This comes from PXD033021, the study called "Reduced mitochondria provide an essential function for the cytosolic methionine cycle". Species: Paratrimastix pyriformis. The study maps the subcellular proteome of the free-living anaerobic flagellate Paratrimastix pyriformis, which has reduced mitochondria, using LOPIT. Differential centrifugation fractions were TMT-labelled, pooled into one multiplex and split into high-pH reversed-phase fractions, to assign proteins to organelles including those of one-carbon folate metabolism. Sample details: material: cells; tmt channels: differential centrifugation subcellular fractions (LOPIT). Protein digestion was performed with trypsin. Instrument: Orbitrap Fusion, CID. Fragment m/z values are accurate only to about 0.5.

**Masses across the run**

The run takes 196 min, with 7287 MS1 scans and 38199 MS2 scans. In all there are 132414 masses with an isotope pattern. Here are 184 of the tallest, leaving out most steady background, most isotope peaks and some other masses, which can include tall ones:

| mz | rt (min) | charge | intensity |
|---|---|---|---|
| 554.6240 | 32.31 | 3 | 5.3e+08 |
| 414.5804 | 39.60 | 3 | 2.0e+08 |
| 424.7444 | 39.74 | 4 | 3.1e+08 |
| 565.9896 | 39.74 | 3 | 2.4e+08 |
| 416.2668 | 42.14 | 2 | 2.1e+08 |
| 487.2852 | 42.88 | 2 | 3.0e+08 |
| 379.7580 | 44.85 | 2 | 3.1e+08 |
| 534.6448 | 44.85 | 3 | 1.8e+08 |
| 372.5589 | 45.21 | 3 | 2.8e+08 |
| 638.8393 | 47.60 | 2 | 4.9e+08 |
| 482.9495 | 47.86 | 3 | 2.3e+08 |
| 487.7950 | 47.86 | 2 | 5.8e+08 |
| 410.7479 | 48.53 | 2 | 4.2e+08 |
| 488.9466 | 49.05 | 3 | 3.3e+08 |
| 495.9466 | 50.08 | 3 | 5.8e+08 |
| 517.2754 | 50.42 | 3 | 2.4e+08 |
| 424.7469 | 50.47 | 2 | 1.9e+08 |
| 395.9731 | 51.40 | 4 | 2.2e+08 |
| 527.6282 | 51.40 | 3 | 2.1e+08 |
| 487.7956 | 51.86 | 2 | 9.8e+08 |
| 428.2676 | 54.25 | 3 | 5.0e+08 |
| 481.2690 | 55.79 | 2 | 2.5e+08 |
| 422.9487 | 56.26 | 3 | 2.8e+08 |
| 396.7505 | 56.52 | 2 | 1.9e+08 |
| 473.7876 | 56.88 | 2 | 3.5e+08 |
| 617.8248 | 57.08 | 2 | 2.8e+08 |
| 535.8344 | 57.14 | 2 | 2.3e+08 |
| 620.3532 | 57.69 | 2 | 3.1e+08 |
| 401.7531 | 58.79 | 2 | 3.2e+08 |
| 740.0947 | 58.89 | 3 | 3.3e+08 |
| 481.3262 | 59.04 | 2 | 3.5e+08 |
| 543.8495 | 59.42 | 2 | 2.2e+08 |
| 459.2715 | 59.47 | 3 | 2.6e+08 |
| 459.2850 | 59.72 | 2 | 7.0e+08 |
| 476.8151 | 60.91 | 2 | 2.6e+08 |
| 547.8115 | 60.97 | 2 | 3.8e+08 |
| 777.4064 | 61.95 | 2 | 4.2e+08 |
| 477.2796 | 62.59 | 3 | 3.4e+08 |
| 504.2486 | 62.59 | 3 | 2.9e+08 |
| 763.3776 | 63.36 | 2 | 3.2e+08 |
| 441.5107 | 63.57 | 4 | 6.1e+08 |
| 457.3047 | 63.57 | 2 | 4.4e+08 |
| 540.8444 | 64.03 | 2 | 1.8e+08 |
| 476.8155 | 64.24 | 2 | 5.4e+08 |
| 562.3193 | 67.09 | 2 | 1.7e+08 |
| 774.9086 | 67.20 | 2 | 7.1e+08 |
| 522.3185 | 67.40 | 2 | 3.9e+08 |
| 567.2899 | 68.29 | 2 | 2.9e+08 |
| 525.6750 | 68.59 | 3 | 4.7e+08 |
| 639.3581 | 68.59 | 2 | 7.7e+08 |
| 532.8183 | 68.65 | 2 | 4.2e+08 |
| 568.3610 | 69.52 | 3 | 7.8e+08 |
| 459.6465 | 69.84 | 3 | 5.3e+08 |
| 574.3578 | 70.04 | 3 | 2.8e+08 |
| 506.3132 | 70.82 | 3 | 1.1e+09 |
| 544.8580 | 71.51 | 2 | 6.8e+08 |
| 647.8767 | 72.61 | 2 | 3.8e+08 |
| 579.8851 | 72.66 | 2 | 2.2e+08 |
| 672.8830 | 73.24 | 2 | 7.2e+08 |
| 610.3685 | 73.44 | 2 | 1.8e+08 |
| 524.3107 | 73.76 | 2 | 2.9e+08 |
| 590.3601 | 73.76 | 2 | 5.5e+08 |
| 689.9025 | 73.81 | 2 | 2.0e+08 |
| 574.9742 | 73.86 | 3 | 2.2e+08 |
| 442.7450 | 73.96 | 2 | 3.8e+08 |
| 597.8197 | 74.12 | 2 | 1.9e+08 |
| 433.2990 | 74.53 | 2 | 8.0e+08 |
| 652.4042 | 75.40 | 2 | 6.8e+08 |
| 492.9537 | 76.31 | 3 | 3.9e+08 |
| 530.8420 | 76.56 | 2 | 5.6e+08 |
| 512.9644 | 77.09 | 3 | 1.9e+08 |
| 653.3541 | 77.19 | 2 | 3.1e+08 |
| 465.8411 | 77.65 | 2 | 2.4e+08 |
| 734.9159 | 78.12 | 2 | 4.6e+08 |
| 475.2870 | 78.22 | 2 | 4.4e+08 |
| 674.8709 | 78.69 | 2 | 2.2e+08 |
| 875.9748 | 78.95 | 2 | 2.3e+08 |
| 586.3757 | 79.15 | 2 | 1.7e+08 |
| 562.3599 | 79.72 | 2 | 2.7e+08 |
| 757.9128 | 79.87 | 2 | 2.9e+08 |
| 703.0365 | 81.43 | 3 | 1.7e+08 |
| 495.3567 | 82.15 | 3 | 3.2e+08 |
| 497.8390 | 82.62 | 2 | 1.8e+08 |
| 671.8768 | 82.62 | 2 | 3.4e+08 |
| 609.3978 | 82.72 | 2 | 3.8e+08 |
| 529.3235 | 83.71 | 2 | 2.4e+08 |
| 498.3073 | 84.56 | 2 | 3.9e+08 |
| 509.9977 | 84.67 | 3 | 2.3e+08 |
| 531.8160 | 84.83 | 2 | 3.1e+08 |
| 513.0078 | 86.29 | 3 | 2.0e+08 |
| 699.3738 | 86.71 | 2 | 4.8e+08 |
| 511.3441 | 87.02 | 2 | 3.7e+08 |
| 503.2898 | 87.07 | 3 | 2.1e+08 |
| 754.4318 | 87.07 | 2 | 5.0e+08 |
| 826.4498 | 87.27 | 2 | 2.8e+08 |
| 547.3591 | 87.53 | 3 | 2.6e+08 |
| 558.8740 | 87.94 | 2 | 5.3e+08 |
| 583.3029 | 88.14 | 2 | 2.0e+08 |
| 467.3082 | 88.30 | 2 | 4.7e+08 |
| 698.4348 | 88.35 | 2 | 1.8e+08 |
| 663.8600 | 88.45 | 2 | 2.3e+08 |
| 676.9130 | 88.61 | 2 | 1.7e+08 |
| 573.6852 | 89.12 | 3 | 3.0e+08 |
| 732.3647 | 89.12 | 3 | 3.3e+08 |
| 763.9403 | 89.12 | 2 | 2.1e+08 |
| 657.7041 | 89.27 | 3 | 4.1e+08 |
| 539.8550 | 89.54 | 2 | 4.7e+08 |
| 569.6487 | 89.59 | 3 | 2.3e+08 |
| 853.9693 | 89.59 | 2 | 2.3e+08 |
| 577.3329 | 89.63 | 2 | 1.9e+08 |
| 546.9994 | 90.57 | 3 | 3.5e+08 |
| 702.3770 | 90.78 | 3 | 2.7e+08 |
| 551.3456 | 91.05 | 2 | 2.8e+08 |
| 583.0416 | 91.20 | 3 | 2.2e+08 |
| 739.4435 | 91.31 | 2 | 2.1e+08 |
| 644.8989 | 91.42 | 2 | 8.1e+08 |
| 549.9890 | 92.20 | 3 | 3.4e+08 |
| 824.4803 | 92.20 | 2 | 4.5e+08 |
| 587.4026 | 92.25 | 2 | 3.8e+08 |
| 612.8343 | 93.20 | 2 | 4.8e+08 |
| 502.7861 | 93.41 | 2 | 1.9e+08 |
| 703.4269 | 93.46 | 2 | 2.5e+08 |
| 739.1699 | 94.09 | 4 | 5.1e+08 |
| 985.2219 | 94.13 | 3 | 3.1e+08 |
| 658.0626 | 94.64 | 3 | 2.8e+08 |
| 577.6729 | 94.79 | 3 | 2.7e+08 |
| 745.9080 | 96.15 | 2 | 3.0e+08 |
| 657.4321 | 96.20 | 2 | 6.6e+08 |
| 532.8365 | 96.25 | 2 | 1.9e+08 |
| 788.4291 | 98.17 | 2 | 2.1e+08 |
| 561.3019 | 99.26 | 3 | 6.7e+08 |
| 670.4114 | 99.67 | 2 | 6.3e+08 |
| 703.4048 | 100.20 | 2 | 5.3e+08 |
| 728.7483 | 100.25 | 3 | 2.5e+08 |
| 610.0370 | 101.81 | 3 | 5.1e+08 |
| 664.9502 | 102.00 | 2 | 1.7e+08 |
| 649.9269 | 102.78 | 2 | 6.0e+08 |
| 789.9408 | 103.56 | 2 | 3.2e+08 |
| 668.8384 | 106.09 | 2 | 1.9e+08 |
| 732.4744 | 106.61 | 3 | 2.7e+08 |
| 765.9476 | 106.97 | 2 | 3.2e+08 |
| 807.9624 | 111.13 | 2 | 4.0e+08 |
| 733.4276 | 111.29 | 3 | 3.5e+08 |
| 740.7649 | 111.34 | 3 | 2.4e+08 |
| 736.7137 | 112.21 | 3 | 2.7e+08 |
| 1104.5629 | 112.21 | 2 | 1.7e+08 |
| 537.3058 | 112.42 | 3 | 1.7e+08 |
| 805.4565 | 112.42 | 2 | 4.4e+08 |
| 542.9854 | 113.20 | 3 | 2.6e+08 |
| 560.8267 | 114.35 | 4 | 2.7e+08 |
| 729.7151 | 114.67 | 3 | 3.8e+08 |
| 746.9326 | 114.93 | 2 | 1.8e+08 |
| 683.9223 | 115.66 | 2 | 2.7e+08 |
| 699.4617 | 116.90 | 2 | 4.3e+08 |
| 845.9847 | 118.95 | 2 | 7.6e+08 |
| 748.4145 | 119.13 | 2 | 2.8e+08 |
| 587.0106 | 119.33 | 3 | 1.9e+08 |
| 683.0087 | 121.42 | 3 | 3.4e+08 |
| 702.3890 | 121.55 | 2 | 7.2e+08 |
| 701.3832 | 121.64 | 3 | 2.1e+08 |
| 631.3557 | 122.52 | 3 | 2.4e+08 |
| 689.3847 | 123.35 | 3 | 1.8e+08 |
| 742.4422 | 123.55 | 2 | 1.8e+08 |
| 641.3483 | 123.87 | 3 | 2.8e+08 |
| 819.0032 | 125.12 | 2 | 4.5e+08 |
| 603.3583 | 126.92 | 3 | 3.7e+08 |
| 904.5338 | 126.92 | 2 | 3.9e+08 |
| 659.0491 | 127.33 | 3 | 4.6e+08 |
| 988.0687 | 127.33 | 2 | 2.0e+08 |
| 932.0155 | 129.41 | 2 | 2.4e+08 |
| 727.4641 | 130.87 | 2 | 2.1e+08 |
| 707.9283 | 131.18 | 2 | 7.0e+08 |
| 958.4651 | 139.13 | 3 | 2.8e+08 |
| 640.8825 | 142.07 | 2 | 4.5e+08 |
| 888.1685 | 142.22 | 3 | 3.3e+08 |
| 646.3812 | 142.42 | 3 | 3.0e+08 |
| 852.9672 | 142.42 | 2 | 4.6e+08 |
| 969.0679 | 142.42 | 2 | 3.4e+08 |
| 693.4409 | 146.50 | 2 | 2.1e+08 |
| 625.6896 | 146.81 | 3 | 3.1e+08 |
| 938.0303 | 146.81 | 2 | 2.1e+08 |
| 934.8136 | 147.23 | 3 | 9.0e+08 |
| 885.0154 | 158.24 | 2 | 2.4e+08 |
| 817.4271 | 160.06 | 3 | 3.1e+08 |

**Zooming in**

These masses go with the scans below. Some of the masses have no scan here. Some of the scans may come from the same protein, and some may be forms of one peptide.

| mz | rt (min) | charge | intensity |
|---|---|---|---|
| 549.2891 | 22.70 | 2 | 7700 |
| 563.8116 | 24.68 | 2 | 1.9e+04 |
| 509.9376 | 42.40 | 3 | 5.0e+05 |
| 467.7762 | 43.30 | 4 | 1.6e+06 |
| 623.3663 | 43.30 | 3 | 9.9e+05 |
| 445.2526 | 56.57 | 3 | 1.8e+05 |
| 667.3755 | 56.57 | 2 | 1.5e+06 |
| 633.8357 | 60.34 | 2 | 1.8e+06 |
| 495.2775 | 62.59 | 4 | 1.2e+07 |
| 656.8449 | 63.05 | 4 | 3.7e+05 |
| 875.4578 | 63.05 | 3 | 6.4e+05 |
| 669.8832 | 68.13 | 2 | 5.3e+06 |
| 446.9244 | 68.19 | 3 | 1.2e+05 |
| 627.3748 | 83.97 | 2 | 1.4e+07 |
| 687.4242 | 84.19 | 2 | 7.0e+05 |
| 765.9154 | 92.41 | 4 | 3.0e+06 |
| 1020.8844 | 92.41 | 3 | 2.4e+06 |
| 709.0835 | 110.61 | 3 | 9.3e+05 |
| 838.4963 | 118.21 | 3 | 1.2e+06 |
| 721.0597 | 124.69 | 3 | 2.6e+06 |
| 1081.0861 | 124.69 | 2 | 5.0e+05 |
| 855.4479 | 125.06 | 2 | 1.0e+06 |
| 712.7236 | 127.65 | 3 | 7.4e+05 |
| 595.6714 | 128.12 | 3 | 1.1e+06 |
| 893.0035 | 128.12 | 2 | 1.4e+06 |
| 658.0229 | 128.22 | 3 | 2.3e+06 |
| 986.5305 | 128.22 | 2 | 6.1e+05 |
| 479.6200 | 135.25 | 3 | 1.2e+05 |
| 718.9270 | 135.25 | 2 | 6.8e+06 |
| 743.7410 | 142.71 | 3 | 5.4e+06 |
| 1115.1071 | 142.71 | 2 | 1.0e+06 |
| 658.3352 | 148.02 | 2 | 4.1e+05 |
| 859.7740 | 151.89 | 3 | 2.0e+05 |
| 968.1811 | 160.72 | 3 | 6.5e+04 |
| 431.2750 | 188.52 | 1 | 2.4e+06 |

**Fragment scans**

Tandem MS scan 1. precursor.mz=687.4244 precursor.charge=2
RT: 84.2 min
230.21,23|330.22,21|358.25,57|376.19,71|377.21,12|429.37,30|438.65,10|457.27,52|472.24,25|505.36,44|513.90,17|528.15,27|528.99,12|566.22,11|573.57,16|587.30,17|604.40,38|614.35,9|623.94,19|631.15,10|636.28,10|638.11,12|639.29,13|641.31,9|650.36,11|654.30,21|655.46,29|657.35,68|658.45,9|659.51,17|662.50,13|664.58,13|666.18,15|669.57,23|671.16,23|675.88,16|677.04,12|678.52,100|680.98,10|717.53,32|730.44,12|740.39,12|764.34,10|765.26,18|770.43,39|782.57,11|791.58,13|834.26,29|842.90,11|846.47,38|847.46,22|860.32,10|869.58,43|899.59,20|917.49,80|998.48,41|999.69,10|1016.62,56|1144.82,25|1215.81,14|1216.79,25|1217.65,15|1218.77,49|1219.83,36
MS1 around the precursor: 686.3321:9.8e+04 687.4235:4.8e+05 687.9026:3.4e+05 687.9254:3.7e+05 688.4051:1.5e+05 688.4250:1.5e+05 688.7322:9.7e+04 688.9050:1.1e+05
What it could be:
  [TMT6plex]-QVAELVEK[TMT6plex], probability 0.99
From: Uncharacterized protein (PAPYR_7775, A0ABQ8UDH8)
Fragment assignments: precursor-H2O^2 = 678.52, y6 = 917.49, y1 = 376.19, b4 = 657.35, b1 = 358.25, y7 = 1016.62, b2 = 457.27, y2 = 505.36, b6 = 869.58, b7 = 998.48, b5 = 770.43, y5 = 846.47, y3 = 604.40, y4 = 717.53, a2 = 429.37, y5 iso1 = 847.46, a1 = 330.22, y3-NH3 = 587.30, b4-H2O = 639.29, y1 iso1 = 377.21, b4 iso1 = 658.45

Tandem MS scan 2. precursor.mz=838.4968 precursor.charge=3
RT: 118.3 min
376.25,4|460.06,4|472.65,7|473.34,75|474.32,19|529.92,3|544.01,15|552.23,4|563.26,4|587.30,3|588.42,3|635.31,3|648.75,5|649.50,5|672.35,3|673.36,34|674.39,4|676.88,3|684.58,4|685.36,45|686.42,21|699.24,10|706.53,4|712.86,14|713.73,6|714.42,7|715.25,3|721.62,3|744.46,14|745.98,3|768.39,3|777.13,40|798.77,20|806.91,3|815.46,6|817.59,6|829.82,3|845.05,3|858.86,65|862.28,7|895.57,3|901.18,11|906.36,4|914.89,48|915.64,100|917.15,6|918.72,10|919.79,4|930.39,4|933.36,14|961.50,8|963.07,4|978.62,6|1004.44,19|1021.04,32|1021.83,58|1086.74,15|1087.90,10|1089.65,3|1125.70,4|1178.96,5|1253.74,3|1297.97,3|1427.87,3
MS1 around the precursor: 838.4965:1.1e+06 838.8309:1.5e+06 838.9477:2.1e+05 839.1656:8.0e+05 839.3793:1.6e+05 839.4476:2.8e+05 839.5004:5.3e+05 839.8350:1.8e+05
What it could be:
  [TMT6plex]-K[TMT6plex]SPFPAPLQQYLPDPK[TMT6plex], probability 0.99
From: Pollen coat oleosin-glycine rich protein (PAPYR_2885, A0ABQ8USG3)
Fragment assignments: y2 = 473.34, b11^2 = 858.86, b12^2 = 914.89, y4 = 685.36, b10^2 = 777.13, b14^2 = 1021.04, y4 iso1 = 686.42, y12^2 or y5 = 798.77, y2 iso1 = 474.32, b6 = 1086.74, b6^2 = 544.01, b9^2 = 712.86, b4 = 918.72, b6 iso1 = 1087.90, y6 = 961.50, y10^2 = 714.42, b4^2 = 460.06, b4 iso1 = 919.79, y1 = 376.25, y7 = 1089.65, y10 = 1427.87, y3 = 588.42

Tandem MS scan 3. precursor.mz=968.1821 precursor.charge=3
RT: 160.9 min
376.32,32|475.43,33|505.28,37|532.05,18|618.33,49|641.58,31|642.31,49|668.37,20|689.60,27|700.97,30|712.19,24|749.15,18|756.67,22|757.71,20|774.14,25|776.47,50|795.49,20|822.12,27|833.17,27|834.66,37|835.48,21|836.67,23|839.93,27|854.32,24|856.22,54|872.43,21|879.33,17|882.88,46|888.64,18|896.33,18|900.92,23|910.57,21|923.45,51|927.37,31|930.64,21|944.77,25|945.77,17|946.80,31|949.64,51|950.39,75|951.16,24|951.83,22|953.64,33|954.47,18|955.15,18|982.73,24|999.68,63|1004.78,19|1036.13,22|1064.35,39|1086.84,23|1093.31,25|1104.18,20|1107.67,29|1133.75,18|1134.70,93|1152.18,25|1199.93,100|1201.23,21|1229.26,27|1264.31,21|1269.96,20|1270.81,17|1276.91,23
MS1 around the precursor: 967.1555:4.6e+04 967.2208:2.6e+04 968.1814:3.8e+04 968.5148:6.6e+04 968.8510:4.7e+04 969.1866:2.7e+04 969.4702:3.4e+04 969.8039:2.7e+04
What it could be: unassigned

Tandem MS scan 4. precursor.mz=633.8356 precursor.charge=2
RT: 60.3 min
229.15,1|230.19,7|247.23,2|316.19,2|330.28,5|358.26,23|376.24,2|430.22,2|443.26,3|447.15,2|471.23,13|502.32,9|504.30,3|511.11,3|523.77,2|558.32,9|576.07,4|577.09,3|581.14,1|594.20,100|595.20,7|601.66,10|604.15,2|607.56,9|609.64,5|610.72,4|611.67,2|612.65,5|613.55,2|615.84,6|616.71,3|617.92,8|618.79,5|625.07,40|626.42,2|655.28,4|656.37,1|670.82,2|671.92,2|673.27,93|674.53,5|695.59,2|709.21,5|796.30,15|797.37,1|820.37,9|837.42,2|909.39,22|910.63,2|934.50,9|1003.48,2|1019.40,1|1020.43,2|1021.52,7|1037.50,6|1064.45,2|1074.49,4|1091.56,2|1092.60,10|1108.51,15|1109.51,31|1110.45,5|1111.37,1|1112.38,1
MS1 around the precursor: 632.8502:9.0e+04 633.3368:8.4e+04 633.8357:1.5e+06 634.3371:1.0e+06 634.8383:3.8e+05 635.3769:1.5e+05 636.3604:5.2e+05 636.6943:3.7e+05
What it could be:
  [TMT6plex]-QISDFNSAR, probability 0.99
From: Uncharacterized protein (PAPYR_7506, A0ABQ8UGW5)
Fragment assignments: y5 = 594.20, b4 = 673.27, precursor-H2O^2 = 625.07, b1 = 358.26, y8 = 909.39, y7 = 796.30, b2 = 471.23, b8 = 1092.60, b5 = 820.37, b3 = 558.32, b6 = 934.50, y5 iso1 = 595.20, b7 = 1021.52, a1 = 330.28, y6 = 709.21, b8-H2O = 1074.49, b4-H2O = 655.28, a2 = 443.26, y4-NH3 = 430.22, b7-H2O = 1003.48, y3-NH3 = 316.19, y7 iso1 = 797.37

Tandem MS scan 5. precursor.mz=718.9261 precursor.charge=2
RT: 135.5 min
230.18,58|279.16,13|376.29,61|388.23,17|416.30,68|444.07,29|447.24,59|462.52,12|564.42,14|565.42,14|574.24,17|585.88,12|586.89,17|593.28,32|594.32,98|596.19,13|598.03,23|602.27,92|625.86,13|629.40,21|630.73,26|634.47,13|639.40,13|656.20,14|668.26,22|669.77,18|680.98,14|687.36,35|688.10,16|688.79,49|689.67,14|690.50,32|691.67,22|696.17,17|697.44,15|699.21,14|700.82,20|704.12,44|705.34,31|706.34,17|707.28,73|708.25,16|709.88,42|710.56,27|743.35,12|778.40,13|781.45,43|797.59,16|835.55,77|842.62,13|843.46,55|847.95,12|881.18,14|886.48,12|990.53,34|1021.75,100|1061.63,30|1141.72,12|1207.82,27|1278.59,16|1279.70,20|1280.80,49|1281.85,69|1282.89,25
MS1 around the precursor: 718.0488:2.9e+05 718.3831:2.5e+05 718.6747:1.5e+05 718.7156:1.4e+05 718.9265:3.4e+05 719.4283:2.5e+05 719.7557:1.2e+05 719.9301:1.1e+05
What it could be:
  [TMT6plex]-WWLQFAK[TMT6plex], probability 0.95
From: Actin-related protein 2/3 complex subunit 3 (PAPYR_854, A0ABQ8UT04)
Fragment assignments: y6 = 1021.75, y3 = 594.32, b2 = 602.27, y5 = 835.55, b1 = 416.30, y1 = 376.29, y2 = 447.24, b4 = 843.46, precursor-H2O^2 = 709.88, a3 = 687.36, b5 = 990.53, b6 = 1061.63, a2 = 574.24, a1 = 388.23, b3-H2O = 697.44

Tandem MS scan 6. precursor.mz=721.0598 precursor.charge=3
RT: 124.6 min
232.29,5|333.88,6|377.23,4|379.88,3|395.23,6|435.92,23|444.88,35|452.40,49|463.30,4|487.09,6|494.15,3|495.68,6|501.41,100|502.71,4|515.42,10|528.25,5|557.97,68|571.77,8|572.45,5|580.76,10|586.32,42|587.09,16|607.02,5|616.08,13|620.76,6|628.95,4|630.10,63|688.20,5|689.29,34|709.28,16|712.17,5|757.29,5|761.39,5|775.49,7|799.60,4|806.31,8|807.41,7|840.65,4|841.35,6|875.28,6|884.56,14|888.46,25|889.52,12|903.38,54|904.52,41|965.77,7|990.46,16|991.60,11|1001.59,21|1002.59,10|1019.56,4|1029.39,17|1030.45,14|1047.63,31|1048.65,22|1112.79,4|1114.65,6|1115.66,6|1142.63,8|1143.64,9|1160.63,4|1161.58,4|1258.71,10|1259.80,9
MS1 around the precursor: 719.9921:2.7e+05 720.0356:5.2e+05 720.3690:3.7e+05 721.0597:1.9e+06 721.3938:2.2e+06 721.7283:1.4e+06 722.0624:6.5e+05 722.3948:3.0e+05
What it could be:
  [TMT6plex]-NAIC[Carbamidomethyl]SLILGSPPSQVYGR, probability 0.99
From: Pre-rRNA-processing protein PNO1 (PAPYR_8226, A0ABQ8UI55)
Fragment assignments: b7^2 = 501.41, b8^2 = 557.97, b10^2 = 630.10, y8 = 903.38, y8^2 = 452.40, b9^2 = 586.32, b6^2 = 444.88, y10 = 1047.63, b6 = 888.46, y10 iso1 = 1048.65, b7 = 1001.59, y6 = 709.28, y9 = 990.46, b6 iso1 = 889.52, y9 iso1 = 991.60, b7 iso1 = 1002.59, b10 = 1258.71, y11^2 = 580.76, y10-H2O^2 = 515.42, a9 or y11-NH3 = 1143.64, b10 iso1 = 1259.80, y11-H2O^2 = 571.77, y7 = 806.31, b5 = 775.49, b8 = 1114.65, y9^2 = 495.68, y3 = 395.23, b5-H2O = 757.29, b3 = 528.25, b13-H2O^2 = 761.39, y11 = 1160.63, y3-H2O = 377.23, y4 = 494.15

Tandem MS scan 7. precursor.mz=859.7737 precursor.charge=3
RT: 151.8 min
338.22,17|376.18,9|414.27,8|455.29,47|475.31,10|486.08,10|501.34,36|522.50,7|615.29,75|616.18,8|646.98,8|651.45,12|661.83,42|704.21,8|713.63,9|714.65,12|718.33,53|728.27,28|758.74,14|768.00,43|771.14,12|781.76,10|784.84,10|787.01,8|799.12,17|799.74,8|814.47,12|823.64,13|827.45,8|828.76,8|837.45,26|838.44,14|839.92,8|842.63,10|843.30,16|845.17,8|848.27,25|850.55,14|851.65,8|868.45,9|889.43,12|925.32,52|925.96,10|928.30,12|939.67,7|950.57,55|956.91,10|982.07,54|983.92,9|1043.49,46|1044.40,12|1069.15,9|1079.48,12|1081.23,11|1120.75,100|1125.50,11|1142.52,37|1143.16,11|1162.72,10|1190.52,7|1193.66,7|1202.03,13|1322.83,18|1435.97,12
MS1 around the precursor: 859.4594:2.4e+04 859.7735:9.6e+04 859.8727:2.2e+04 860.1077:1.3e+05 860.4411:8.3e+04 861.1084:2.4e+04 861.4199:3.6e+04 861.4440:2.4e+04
What it could be:
  [TMT6plex]-GPAPVN[Deamidated]AIEQDIVDEAINYYR, probability 0.95
From: Actin-related protein 2/3 complex subunit 3 (PAPYR_854, A0ABQ8UT04)
Fragment assignments: b19^2 = 1120.75, y4 = 615.29, b8 = 950.57, b17^2 = 982.07, b12^2 = 718.33, b16^2 = 925.32, b3 = 455.29, y8 = 1043.49, b13^2 = 768.00, b11^2 = 661.83, y9 = 1142.52, y3 = 501.34, y5 = 728.27, b7 = 837.45, b11 = 1322.83, y2 = 338.22, b7 iso1 = 838.44, b20^2 = 1202.03, y13^2 = 814.47, b9 = 1079.48, b5 = 651.45, y8 iso1 = 1044.40, y9-NH3 = 1125.50, y4 iso1 = 616.18, y8^2 = 522.50

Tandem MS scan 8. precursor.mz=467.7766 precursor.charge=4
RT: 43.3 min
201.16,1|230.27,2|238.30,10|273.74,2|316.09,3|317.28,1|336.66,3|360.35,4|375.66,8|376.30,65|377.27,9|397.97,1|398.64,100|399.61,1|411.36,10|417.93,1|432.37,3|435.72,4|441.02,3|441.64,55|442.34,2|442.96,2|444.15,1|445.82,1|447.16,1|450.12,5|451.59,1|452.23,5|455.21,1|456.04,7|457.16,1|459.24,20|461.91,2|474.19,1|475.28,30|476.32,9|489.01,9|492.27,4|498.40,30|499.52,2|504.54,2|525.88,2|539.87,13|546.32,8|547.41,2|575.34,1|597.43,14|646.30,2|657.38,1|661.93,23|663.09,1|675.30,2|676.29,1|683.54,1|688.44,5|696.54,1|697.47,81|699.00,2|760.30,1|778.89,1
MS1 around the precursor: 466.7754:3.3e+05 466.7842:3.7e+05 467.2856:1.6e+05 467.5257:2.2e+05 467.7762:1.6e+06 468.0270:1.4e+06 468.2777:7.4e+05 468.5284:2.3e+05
What it could be:
  [TMT6plex]-K[TMT6plex]PHEGADEAVK[TMT6plex], probability 0.99
From: Pollen coat oleosin-glycine rich protein (PAPYR_2885, A0ABQ8USG3)
Fragment assignments: b7^3 = 398.64, b9^2 = 697.47, y1 = 376.30, b8^3 = 441.64, b10^3 = 498.40, y2 = 475.28, b8^2 = 661.93, b7^2 = 597.43, b6^2 = 539.87, y2^2 = 238.30, b3^2 = 411.36, y1 iso1 = 377.27, y2 iso1 = 476.32, y3 = 546.32, b9-H2O^2 = 688.44, y3 iso1 = 547.41, b5^2 = 504.54, y4 = 675.30, y4 iso1 = 676.29

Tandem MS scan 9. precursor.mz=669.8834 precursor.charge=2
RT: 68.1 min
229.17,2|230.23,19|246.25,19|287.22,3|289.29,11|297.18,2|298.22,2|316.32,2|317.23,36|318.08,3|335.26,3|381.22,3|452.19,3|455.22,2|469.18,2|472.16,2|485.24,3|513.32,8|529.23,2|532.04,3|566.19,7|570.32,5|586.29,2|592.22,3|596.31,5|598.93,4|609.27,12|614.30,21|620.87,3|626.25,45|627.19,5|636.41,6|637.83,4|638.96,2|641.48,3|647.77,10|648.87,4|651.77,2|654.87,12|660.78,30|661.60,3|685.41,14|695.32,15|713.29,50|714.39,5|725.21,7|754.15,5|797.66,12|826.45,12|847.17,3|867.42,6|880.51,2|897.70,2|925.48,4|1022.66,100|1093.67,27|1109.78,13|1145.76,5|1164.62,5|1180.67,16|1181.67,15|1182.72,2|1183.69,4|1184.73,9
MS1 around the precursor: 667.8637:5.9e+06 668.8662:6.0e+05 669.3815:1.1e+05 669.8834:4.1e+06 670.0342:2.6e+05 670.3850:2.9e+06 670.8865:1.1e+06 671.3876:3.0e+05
What it could be:
  [TMT6plex]-SPVTVPGPEAR, probability 0.99
From: Pollen coat oleosin-glycine rich protein (PAPYR_2885, A0ABQ8USG3)
Fragment assignments: y10 = 1022.66, b5 = 713.29, y6 = 626.25, b1 = 317.23, precursor-H2O^2 = 660.78, b9 = 1093.67, b4 = 614.30, y2 = 246.25, b5-H2O = 695.32, a5 = 685.41, y8 = 826.45, y6-NH3 = 609.27, a1 = 289.29, b3 = 513.32, b7 = 867.42, b4-H2O = 596.31, y6 iso1 = 627.19, b10 = 1164.62, b5 iso1 = 714.39, y9 = 925.48, a3 = 485.24, y4-NH3 = 455.22, y5 = 529.23, y4 = 472.16, a4 = 586.29, y2-NH3 = 229.17

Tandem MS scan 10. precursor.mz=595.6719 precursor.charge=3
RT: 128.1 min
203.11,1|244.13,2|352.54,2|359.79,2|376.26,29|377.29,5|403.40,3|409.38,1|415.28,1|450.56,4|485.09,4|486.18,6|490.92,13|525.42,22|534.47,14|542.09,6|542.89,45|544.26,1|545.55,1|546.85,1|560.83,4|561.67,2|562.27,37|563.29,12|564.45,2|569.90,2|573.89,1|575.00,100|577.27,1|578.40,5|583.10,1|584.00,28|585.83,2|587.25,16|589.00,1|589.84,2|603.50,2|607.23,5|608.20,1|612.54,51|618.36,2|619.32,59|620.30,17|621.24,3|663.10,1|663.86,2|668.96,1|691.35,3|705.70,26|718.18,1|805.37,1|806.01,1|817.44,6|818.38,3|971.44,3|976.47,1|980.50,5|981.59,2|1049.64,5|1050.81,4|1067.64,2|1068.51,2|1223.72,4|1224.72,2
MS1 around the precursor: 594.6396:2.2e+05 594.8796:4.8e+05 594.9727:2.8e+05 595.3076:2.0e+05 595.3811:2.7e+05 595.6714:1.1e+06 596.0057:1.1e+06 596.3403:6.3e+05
What it could be:
  [TMT6plex]-ETFPLYSVGWK[TMT6plex], probability 0.99
From: Pollen coat oleosin-glycine rich protein (PAPYR_2885, A0ABQ8USG3)
Fragment assignments: b8-H2O^2 = 575.00, y3 = 619.32, b9^2 = 612.54, y2 = 562.27, y1 = 376.26, b8^2 = 584.00, b10^2 = 705.70, b7-H2O^2 = 525.42, y3 iso1 = 620.30, b7^2 = 534.47, b6^2 = 490.92, y2 iso1 = 563.29, b5 = 817.44, y1 iso1 = 377.29, b6 = 980.50, b3 = 607.23, b9 = 1223.72, y6^2 = 485.09, y5^2 = 403.40, b5 iso1 = 818.38, b9 iso1 = 1224.72, b6 iso1 = 981.59, b3 iso1 = 608.20

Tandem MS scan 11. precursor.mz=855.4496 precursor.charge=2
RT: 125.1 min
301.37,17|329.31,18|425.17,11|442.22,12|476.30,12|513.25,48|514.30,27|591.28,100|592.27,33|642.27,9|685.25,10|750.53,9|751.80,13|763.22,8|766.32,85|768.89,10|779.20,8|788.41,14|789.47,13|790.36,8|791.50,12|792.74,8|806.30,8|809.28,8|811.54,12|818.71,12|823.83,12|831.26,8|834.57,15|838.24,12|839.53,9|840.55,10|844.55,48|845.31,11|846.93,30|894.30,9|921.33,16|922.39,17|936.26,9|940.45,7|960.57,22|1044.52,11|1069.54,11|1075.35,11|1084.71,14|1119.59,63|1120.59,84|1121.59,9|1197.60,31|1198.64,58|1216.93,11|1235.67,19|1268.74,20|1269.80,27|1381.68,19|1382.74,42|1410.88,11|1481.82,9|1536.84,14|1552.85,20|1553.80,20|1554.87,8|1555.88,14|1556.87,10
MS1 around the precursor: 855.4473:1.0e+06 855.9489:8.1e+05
What it could be:
  [TMT6plex]-VFDC[Carbamidomethyl]GLFEAPAVR, probability 0.99
From: Pollen coat oleosin-glycine rich protein (PAPYR_2885, A0ABQ8USG3)
Fragment assignments: b3 = 591.28, y10 = 1119.59, y5 = 513.25, b3 iso1 = 592.27, b8 = 1197.60, precursor-H2O^2 = 846.93, b9 = 1268.74, y12 = 1381.68, b1 = 329.31, a1 = 301.37, b6 = 921.33, b2 = 476.30, y4 = 442.22, y4-NH3 = 425.17, y6 = 642.27

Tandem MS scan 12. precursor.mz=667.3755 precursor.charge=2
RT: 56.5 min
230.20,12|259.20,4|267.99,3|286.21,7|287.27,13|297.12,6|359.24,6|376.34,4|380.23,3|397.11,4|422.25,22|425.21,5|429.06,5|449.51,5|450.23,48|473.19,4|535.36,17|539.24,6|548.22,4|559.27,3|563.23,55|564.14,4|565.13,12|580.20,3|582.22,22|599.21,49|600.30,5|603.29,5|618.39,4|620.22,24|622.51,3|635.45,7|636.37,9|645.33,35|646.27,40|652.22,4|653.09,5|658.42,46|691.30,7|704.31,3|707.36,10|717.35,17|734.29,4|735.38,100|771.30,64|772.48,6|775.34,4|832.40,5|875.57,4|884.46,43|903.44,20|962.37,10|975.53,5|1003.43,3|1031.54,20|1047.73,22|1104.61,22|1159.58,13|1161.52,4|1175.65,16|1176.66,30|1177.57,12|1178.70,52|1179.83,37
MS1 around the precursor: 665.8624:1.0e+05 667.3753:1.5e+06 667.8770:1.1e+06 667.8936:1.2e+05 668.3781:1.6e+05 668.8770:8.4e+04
What it could be:
  [TMT6plex]-GYITAPAQQR, probability 0.99
From: Actin-related protein 2/3 complex subunit 3 (PAPYR_854, A0ABQ8UT04)
Fragment assignments: b5 = 735.38, y7 = 771.30, b3 = 563.23, y5 = 599.21, b2 = 450.23, precursor-H2O^2 = 658.42, y8 = 884.46, b4-H2O = 646.27, a2 = 422.25, y5-NH3 = 582.22, b7 = 903.44, b8 = 1031.54, b5-H2O = 717.35, a3 = 535.36, b9 = 1159.58, b1 = 287.27, a5 = 707.36, a4 = 636.37, y7 iso1 = 772.48, b6 = 832.40, y5 iso1 = 600.30, a7 = 875.57, b3 iso1 = 564.14, a1 = 259.20

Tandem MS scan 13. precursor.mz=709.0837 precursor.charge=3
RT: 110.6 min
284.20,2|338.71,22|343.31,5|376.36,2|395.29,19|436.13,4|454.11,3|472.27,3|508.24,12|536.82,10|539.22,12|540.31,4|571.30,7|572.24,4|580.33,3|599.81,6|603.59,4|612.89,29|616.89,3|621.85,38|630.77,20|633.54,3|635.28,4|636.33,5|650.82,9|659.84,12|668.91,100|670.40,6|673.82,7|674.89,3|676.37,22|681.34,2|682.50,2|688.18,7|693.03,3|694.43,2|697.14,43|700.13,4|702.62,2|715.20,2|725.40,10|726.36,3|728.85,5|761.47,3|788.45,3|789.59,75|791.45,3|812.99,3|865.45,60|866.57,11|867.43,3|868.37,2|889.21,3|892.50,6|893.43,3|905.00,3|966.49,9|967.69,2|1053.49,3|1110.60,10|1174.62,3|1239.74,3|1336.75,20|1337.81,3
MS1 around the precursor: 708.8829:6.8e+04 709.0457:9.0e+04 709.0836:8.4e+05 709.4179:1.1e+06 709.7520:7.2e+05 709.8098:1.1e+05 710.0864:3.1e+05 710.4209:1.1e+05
What it could be:
  [TMT6plex]-LPVHLPEGSTPVPAALAAR, probability 0.99
From: Pollen coat oleosin-glycine rich protein (PAPYR_2885, A0ABQ8USG3)
Fragment assignments: y14^2 = 668.91, b5 = 789.59, y9 = 865.45, b10-H2O^2 = 621.85, b4 = 676.37, b4^2 = 338.71, y14 = 1336.75, b10^2 = 630.77, b5^2 = 395.29, b3 = 539.22, b7^2 = 508.24, y14-H2O^2 = 659.84, y9 iso1 = 866.57, y12 = 1110.60, y15^2 = 725.40, b8^2 = 536.82, y10 = 966.49, b12^2 = 728.85, b1 = 343.31, b3 iso1 = 540.31, b9^2 = 580.33, b14^2 = 812.99, y14 iso1 = 1337.81, b16^2 = 905.00, y11 = 1053.49, y13 = 1239.74

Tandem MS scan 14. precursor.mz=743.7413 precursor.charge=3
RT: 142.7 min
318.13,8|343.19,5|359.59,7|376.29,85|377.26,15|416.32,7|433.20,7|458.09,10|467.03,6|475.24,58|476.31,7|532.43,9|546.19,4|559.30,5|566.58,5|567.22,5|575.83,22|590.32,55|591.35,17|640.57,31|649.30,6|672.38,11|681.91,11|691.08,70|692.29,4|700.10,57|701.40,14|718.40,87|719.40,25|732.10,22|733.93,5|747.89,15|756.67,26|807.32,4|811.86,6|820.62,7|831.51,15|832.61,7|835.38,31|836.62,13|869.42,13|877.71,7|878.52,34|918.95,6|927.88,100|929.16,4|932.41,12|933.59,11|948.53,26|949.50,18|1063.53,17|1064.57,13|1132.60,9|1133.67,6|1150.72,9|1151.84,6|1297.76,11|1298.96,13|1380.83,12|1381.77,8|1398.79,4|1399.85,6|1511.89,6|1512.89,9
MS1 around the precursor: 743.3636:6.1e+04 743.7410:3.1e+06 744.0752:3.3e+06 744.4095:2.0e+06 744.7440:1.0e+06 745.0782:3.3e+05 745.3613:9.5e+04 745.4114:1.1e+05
What it could be:
  [TMT6plex]-VDDLYIDSFTIQDVK[TMT6plex], probability 0.99
From: Pre-rRNA-processing protein PNO1 (PAPYR_8226, A0ABQ8UI55)
Fragment assignments: b14^2 = 927.88, y4 = 718.40, y1 = 376.29, b10-H2O^2 = 691.08, y2 = 475.24, b10^2 = 700.10, y3 = 590.32, b5 = 835.38, b11^2 = 756.67, b6 = 948.53, y4 iso1 = 719.40, b8^2 = 575.83, b6 iso1 = 949.50, y3 iso1 = 591.35, b7 = 1063.53, y1 iso1 = 377.26, b11-H2O^2 or b11-NH3^2 = 747.89, y5 = 831.51, y4-NH3 = 701.40, b7 iso1 = 1064.57, b13-H2O^2 or b13-NH3^2 = 869.42, y6 = 932.41, b4 = 672.38, b9 = 1297.76, b7^2 = 532.43, b8-H2O = 1132.60, y5 iso1 = 832.61, y2 iso1 = 476.31, b12^2 = 820.62, b11 = 1511.89, b9^2 = 649.30, b8-H2O iso1 = 1133.67, b3 = 559.30, b10 = 1398.79

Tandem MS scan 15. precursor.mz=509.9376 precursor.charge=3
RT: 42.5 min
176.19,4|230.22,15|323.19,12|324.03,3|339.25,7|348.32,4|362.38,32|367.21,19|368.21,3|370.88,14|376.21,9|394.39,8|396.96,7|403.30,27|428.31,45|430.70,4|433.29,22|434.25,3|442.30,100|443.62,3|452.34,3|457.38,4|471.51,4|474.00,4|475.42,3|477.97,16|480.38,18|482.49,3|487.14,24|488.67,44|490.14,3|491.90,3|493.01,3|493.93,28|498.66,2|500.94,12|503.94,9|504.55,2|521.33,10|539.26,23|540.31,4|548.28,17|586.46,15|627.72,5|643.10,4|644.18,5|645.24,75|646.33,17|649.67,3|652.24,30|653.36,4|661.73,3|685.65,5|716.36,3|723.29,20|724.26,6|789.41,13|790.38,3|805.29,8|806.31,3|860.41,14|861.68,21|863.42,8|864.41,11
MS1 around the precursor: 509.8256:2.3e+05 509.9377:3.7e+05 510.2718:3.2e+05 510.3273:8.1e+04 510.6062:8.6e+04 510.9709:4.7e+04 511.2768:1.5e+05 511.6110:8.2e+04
What it could be:
  [TMT6plex]-AGEVHC[Carbamidomethyl]PDGK[TMT6plex], probability 0.99
From: Uncharacterized protein (PAPYR_3501, A0ABQ8UQY1)
Fragment assignments: b6^2 = 442.30, y4 = 645.24, b5^2 = 362.38, y5^2 = 403.30, b3 = 487.14, b8-H2O^2 = 539.26, y2 = 433.29, b5 = 723.29, y4 iso1 = 646.33, y3 = 548.28, y4^2 = 323.19, y7^2 = 521.33, y1 = 376.21, precursor-H2O^3 = 503.94, y5 = 805.29, b5 iso1 = 724.26, y2 iso1 = 434.25, y5 iso1 = 806.31

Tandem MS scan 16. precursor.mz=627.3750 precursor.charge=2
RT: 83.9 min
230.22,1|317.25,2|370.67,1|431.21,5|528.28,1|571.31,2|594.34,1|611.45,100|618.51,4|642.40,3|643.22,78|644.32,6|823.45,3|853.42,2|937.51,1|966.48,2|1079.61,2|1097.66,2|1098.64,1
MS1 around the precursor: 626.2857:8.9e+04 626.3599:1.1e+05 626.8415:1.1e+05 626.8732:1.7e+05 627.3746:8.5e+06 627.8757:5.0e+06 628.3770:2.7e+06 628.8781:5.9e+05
What it could be:
  [TMT6plex]-SNPDPLILR, probability 0.99
From: ornithine decarboxylase (PAPYR_3205, A0ABQ8UN30)
Fragment assignments: y5 = 611.45, b4 = 643.22, b4 iso1 = 644.32, b2 = 431.21, precursor-H2O^2 = 618.51, y7 = 823.45, b7 = 966.48, b6 = 853.42, b8 = 1079.61, b1 = 317.25, y5-NH3 = 594.34, b3 = 528.28

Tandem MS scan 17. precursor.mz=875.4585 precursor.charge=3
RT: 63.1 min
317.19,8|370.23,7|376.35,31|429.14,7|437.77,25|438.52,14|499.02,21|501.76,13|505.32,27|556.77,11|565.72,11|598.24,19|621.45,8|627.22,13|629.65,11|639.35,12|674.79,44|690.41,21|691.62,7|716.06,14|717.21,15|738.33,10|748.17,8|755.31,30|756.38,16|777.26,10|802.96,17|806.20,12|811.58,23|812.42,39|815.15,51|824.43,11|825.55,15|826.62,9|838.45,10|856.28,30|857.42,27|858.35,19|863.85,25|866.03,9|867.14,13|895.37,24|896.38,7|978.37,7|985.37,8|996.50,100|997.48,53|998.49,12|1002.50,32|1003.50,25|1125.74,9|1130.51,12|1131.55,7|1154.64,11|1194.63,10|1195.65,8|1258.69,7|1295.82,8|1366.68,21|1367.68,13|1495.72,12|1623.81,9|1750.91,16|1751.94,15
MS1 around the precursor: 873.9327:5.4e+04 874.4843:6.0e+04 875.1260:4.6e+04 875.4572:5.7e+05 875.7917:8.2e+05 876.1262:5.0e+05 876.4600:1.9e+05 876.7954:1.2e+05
What it could be:
  [TMT6plex]-SPPSPEATPTTAQQQPSGQEK[TMT6plex], probability 0.99
From: Uncharacterized protein (PAPYR_7506, A0ABQ8UGW5)
Fragment assignments: b8 or b18^2 = 996.50, y13^2 = 815.15, b12-H2O^2 = 674.79, y7 = 1002.50, y1 = 376.35, y2 = 505.32, y6^2 = 437.77, y7 iso1 = 1003.50, b7 = 895.37, y4 = 690.41, b12 = 1366.68, b4 = 598.24, b14-H2O^2 = 802.96, b15 = 1750.91, b15 iso1 = 1751.94, y11^2 = 716.06, b15-H2O^2 = 867.14, y7^2 = 501.76, b12 iso1 = 1367.68, b11-H2O^2 = 639.35, y8 = 1130.51, y8^2 = 565.72, y20^2 = 1154.64, b6 = 824.43, b10 = 1194.63, b13^2 = 748.17, b10 iso1 = 1195.65, b1 = 317.19, y8 iso1 = 1131.55, b7 iso1 = 896.38, y9 = 1258.69, b8-H2O = 978.37

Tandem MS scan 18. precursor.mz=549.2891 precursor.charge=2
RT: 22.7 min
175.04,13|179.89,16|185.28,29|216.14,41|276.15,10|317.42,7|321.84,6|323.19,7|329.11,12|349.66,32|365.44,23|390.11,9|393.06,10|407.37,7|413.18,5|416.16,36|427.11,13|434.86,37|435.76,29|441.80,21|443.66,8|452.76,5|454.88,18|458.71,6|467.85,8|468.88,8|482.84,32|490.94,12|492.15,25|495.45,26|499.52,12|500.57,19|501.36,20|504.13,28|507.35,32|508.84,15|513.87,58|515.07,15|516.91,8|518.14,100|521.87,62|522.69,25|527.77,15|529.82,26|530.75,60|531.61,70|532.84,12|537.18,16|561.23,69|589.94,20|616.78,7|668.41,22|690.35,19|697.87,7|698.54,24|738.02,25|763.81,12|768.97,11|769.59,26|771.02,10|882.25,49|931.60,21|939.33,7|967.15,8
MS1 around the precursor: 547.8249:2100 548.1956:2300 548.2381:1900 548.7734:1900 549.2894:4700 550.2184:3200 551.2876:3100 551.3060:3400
What it could be: no peptide assigned

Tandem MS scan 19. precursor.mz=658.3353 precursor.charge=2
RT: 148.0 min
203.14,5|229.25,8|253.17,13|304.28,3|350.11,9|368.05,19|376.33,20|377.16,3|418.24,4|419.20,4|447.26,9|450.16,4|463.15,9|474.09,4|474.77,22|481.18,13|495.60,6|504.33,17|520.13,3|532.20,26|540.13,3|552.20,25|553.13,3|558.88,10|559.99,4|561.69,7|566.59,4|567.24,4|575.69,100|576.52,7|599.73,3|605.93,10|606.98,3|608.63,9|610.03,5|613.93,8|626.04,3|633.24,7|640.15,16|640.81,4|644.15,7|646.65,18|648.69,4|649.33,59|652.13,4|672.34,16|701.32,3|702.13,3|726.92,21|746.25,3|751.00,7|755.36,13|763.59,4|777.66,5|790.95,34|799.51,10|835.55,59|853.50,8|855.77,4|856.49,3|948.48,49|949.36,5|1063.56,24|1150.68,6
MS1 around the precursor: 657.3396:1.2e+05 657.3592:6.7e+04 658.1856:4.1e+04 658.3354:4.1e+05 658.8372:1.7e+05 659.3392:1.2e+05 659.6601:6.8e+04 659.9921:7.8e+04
Against scan 14, this peptide measures about 913.55 Da lighter. Shared peaks include scan 14's b4, b5, b6 and b7.
What it could be:
  [TMT6plex]-VDDLYIDSF, probability 0.99
From: Pre-rRNA-processing protein PNO1 (PAPYR_8226, A0ABQ8UI55)
Fragment assignments: precursor-H2O^2 = 649.33, b5 = 835.55, b6 = 948.48, b7 = 1063.56, y3 = 368.05, b4 = 672.34, y2 = 253.17, y4 = 481.18, y4-H2O = 463.15, y3-H2O = 350.11, b8 = 1150.68, b6 iso1 = 949.36

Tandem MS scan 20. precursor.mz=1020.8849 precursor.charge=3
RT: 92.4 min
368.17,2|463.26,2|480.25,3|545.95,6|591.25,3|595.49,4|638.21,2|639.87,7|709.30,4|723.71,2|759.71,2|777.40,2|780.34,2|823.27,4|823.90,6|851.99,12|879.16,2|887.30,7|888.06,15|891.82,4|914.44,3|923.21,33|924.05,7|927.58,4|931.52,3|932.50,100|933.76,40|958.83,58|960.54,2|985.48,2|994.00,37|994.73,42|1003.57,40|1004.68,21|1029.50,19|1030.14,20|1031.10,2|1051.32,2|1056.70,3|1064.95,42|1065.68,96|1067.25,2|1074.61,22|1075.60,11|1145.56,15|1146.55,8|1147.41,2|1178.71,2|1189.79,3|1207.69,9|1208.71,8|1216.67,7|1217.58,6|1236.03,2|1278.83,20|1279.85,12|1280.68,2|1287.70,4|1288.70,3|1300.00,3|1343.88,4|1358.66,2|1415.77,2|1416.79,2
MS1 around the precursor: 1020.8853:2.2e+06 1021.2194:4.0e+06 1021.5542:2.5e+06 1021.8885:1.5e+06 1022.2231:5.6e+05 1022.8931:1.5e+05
What it could be:
  [TMT6plex]-HLPTVTETVAPAAQGAAAAAAPEDQSK[TMT6plex], probability 0.99
From: ornithine decarboxylase (PAPYR_3205, A0ABQ8UN30)
Fragment assignments: y6 = 932.50, b18^2 = 958.83, b21^2 = 1064.95, y7 = 1003.57, b19^2 = 994.00, b17^2 = 923.21, y8 = 1074.61, y7 iso1 = 1004.68, b10 = 1278.83, b20^2 = 1029.50, y9 = 1145.56, b15^2 = 851.99, b10 iso1 = 1279.85, y8 iso1 = 1075.60, b9 = 1207.69, y9 iso1 = 1146.55, b9 iso1 = 1208.71, b10^2 = 639.87, y10 = 1216.67, y10 iso1 = 1217.58, y11 = 1287.70, y18^2 = 927.58, b2 = 480.25, y3 = 591.25, y11 iso1 = 1288.70, b9-H2O = 1189.79, b5 = 777.40, y13 = 1415.77, y13 iso1 = 1416.79, y12 = 1358.66

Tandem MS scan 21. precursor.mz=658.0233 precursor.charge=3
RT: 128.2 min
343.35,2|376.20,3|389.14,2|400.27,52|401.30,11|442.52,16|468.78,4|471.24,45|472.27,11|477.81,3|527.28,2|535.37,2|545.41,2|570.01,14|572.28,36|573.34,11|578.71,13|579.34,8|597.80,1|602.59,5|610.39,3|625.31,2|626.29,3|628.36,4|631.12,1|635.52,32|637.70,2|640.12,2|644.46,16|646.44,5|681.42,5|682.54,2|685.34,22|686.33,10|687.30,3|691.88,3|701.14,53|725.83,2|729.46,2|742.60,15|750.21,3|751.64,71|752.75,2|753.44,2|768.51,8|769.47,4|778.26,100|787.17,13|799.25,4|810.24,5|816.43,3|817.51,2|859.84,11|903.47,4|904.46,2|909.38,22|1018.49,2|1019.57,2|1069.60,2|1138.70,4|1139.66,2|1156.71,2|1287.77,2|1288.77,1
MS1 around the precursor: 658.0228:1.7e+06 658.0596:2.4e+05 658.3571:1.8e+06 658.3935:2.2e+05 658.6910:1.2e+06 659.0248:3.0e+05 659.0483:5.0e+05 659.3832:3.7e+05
What it could be:
  [TMT6plex]-LVPAASWDSMITAPQR, probability 0.99
From: Pollen coat oleosin-glycine rich protein (PAPYR_2885, A0ABQ8USG3)
Fragment assignments: b12^2 = 751.64, b11^2 = 701.14, y3 = 400.27, y4 = 471.24, y5 = 572.28, b10-H2O^2 = 635.52, y6 = 685.34, b10^2 = 644.46, b12-H2O^2 = 742.60, b9-H2O^2 = 570.01, b13^2 = 787.17, b9^2 = 578.71, y3 iso1 = 401.30, y5 iso1 = 573.34, y4 iso1 = 472.27, y6 iso1 = 686.33, b6 = 768.51, y11^2 = 646.44, b5 = 681.42, y8 = 903.47, b6 iso1 = 769.47, b4 = 610.39, y7 = 816.43, b11-H2O^2 = 691.88, b5 iso1 = 682.54, b8^2 = 535.37, b10 = 1287.77, y8 iso1 = 904.46, y9 = 1018.49, b8 = 1069.60, b10 iso1 = 1288.77

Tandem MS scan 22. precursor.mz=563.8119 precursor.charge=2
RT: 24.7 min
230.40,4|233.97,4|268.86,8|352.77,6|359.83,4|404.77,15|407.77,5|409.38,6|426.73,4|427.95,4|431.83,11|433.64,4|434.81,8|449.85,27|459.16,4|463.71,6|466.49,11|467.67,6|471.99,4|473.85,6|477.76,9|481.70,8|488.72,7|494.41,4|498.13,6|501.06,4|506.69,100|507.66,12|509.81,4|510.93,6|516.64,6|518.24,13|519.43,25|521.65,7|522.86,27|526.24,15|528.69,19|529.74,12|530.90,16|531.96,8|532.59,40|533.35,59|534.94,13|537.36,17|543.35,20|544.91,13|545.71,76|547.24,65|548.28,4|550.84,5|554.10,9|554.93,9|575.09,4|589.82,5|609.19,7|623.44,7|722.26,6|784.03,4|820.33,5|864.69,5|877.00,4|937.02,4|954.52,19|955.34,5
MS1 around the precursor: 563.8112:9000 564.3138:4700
What it could be: none found

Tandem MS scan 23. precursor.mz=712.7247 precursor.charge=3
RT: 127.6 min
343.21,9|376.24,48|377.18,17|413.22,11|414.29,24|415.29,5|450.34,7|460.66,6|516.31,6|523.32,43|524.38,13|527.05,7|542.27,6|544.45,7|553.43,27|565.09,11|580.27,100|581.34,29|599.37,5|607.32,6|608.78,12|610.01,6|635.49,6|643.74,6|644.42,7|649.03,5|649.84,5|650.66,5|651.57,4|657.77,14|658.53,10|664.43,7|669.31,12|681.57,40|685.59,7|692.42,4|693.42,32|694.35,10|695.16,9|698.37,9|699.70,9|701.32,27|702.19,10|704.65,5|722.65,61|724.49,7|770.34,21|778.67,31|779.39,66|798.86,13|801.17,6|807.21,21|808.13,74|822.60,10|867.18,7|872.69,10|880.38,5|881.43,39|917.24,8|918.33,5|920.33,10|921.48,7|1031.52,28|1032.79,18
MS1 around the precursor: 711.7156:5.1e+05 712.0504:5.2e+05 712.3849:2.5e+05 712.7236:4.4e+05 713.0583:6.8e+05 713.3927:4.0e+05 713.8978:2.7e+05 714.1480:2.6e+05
What it could be:
  [TMT6plex]-IAPSATM[Oxidation]NPWELGFK[TMT6plex], probability 0.99
From: ornithine decarboxylase (PAPYR_3205, A0ABQ8UN30)
Fragment assignments: y3 = 580.27, b12^2 = 779.39, b11^2 = 722.65, y1 = 376.24, y2 = 523.32, b14^2 = 881.43, y4 = 693.42, y3 iso1 = 581.34, b8 = 1031.52, y7^2 = 553.43, b2 = 414.29, y1 iso1 = 377.18, b10^2 = 657.77, y2 iso1 = 524.38, b5 = 669.31, b9^2 = 565.09, y5 = 822.60, y4 iso1 = 694.35, b1 = 343.21, b7-H2O^2 = 450.34, b8^2 = 516.31, b2 iso1 = 415.29

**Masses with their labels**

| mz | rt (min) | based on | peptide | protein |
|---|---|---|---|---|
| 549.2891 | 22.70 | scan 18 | no label | - |
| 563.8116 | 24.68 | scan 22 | no label | - |
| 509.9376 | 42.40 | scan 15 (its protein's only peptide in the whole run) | [TMT6plex]-AGEVHC[Carbamidomethyl]PDGK[TMT6plex] | Uncharacterized protein (A0ABQ8UQY1) (rests on one peptide) |
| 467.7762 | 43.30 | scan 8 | [TMT6plex]-K[TMT6plex]PHEGADEAVK[TMT6plex] | Pollen coat oleosin-glycine rich protein (A0ABQ8USG3) |
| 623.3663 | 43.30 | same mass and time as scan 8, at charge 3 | [TMT6plex]-K[TMT6plex]PHEGADEAVK[TMT6plex] | Pollen coat oleosin-glycine rich protein (A0ABQ8USG3) |
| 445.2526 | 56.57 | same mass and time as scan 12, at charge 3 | [TMT6plex]-GYITAPAQQR | Actin-related protein 2/3 complex subunit 3 (A0ABQ8UT04) |
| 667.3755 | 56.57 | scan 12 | [TMT6plex]-GYITAPAQQR | Actin-related protein 2/3 complex subunit 3 (A0ABQ8UT04) |
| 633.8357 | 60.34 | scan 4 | [TMT6plex]-QISDFNSAR | Uncharacterized protein (A0ABQ8UGW5) |
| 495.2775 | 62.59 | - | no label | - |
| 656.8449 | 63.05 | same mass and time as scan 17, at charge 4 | [TMT6plex]-SPPSPEATPTTAQQQPSGQEK[TMT6plex] | Uncharacterized protein (A0ABQ8UGW5) |
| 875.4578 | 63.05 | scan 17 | [TMT6plex]-SPPSPEATPTTAQQQPSGQEK[TMT6plex] | Uncharacterized protein (A0ABQ8UGW5) |
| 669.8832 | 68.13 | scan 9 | [TMT6plex]-SPVTVPGPEAR | Pollen coat oleosin-glycine rich protein (A0ABQ8USG3) |
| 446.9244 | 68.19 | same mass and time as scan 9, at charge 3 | [TMT6plex]-SPVTVPGPEAR | Pollen coat oleosin-glycine rich protein (A0ABQ8USG3) |
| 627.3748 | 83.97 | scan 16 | [TMT6plex]-SNPDPLILR | ornithine decarboxylase (A0ABQ8UN30) |
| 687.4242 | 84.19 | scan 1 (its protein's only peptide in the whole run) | [TMT6plex]-QVAELVEK[TMT6plex] | Uncharacterized protein (A0ABQ8UDH8) (rests on one peptide) |
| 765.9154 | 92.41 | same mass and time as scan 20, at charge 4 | [TMT6plex]-HLPTVTETVAPAAQGAAAAAAPEDQSK[TMT6plex] | ornithine decarboxylase (A0ABQ8UN30) |
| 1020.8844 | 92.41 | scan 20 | [TMT6plex]-HLPTVTETVAPAAQGAAAAAAPEDQSK[TMT6plex] | ornithine decarboxylase (A0ABQ8UN30) |
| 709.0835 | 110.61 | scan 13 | [TMT6plex]-LPVHLPEGSTPVPAALAAR | Pollen coat oleosin-glycine rich protein (A0ABQ8USG3) |
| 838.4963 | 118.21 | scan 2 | [TMT6plex]-K[TMT6plex]SPFPAPLQQYLPDPK[TMT6plex] | Pollen coat oleosin-glycine rich protein (A0ABQ8USG3) |
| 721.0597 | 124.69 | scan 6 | [TMT6plex]-NAIC[Carbamidomethyl]SLILGSPPSQVYGR | Pre-rRNA-processing protein PNO1 (A0ABQ8UI55) |
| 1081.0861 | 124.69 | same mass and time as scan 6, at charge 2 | [TMT6plex]-NAIC[Carbamidomethyl]SLILGSPPSQVYGR | Pre-rRNA-processing protein PNO1 (A0ABQ8UI55) |
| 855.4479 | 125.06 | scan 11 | [TMT6plex]-VFDC[Carbamidomethyl]GLFEAPAVR | Pollen coat oleosin-glycine rich protein (A0ABQ8USG3) |
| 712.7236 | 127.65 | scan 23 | [TMT6plex]-IAPSATM[Oxidation]NPWELGFK[TMT6plex] | ornithine decarboxylase (A0ABQ8UN30) |
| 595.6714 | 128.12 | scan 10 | [TMT6plex]-ETFPLYSVGWK[TMT6plex] | Pollen coat oleosin-glycine rich protein (A0ABQ8USG3) |
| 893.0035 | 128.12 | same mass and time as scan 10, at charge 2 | [TMT6plex]-ETFPLYSVGWK[TMT6plex] | Pollen coat oleosin-glycine rich protein (A0ABQ8USG3) |
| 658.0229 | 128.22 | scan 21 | [TMT6plex]-LVPAASWDSMITAPQR | Pollen coat oleosin-glycine rich protein (A0ABQ8USG3) |
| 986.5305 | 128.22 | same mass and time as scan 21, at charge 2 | [TMT6plex]-LVPAASWDSMITAPQR | Pollen coat oleosin-glycine rich protein (A0ABQ8USG3) |
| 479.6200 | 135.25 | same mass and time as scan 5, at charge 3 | [TMT6plex]-WWLQFAK[TMT6plex] | Actin-related protein 2/3 complex subunit 3 (A0ABQ8UT04) |
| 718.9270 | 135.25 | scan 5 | [TMT6plex]-WWLQFAK[TMT6plex] | Actin-related protein 2/3 complex subunit 3 (A0ABQ8UT04) |
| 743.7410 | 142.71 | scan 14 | [TMT6plex]-VDDLYIDSFTIQDVK[TMT6plex] | Pre-rRNA-processing protein PNO1 (A0ABQ8UI55) |
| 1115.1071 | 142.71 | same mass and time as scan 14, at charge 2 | [TMT6plex]-VDDLYIDSFTIQDVK[TMT6plex] | Pre-rRNA-processing protein PNO1 (A0ABQ8UI55) |
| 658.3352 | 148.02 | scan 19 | [TMT6plex]-VDDLYIDSF | Pre-rRNA-processing protein PNO1 (A0ABQ8UI55) |
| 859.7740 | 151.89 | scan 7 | [TMT6plex]-GPAPVN[Deamidated]AIEQDIVDEAINYYR | Actin-related protein 2/3 complex subunit 3 (A0ABQ8UT04) |
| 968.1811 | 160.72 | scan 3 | no label | - |
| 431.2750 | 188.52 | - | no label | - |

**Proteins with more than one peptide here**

- Scans 2, 8, 9, 10, 11, 13 and 21: 7 peptides of Pollen coat oleosin-glycine rich protein (PAPYR_2885, A0ABQ8USG3). These scans cover residues 6-16, 92-107, 271-286, 410-422, 459-469, 485-503 and 517-527 of its 2351 residues.
- Scans 4 and 17: 2 peptides of Uncharacterized protein (PAPYR_7506, A0ABQ8UGW5). These scans cover residues 122-130 and 163-183 of its 230 residues.
- Scans 5, 7 and 12: 3 peptides of Actin-related protein 2/3 complex subunit 3 (PAPYR_854, A0ABQ8UT04). These scans cover residues 36-56, 119-128 and 180-186 of its 194 residues.
- Scans 6, 14 and 19: 3 peptides of Pre-rRNA-processing protein PNO1 (PAPYR_8226, A0ABQ8UI55). These scans cover residues 113-127 and 181-198 of its 210 residues.
- Scans 16, 20 and 23: 3 peptides of ornithine decarboxylase (PAPYR_3205, A0ABQ8UN30). These scans cover residues 72-80, 158-172 and 262-288 of its 455 residues.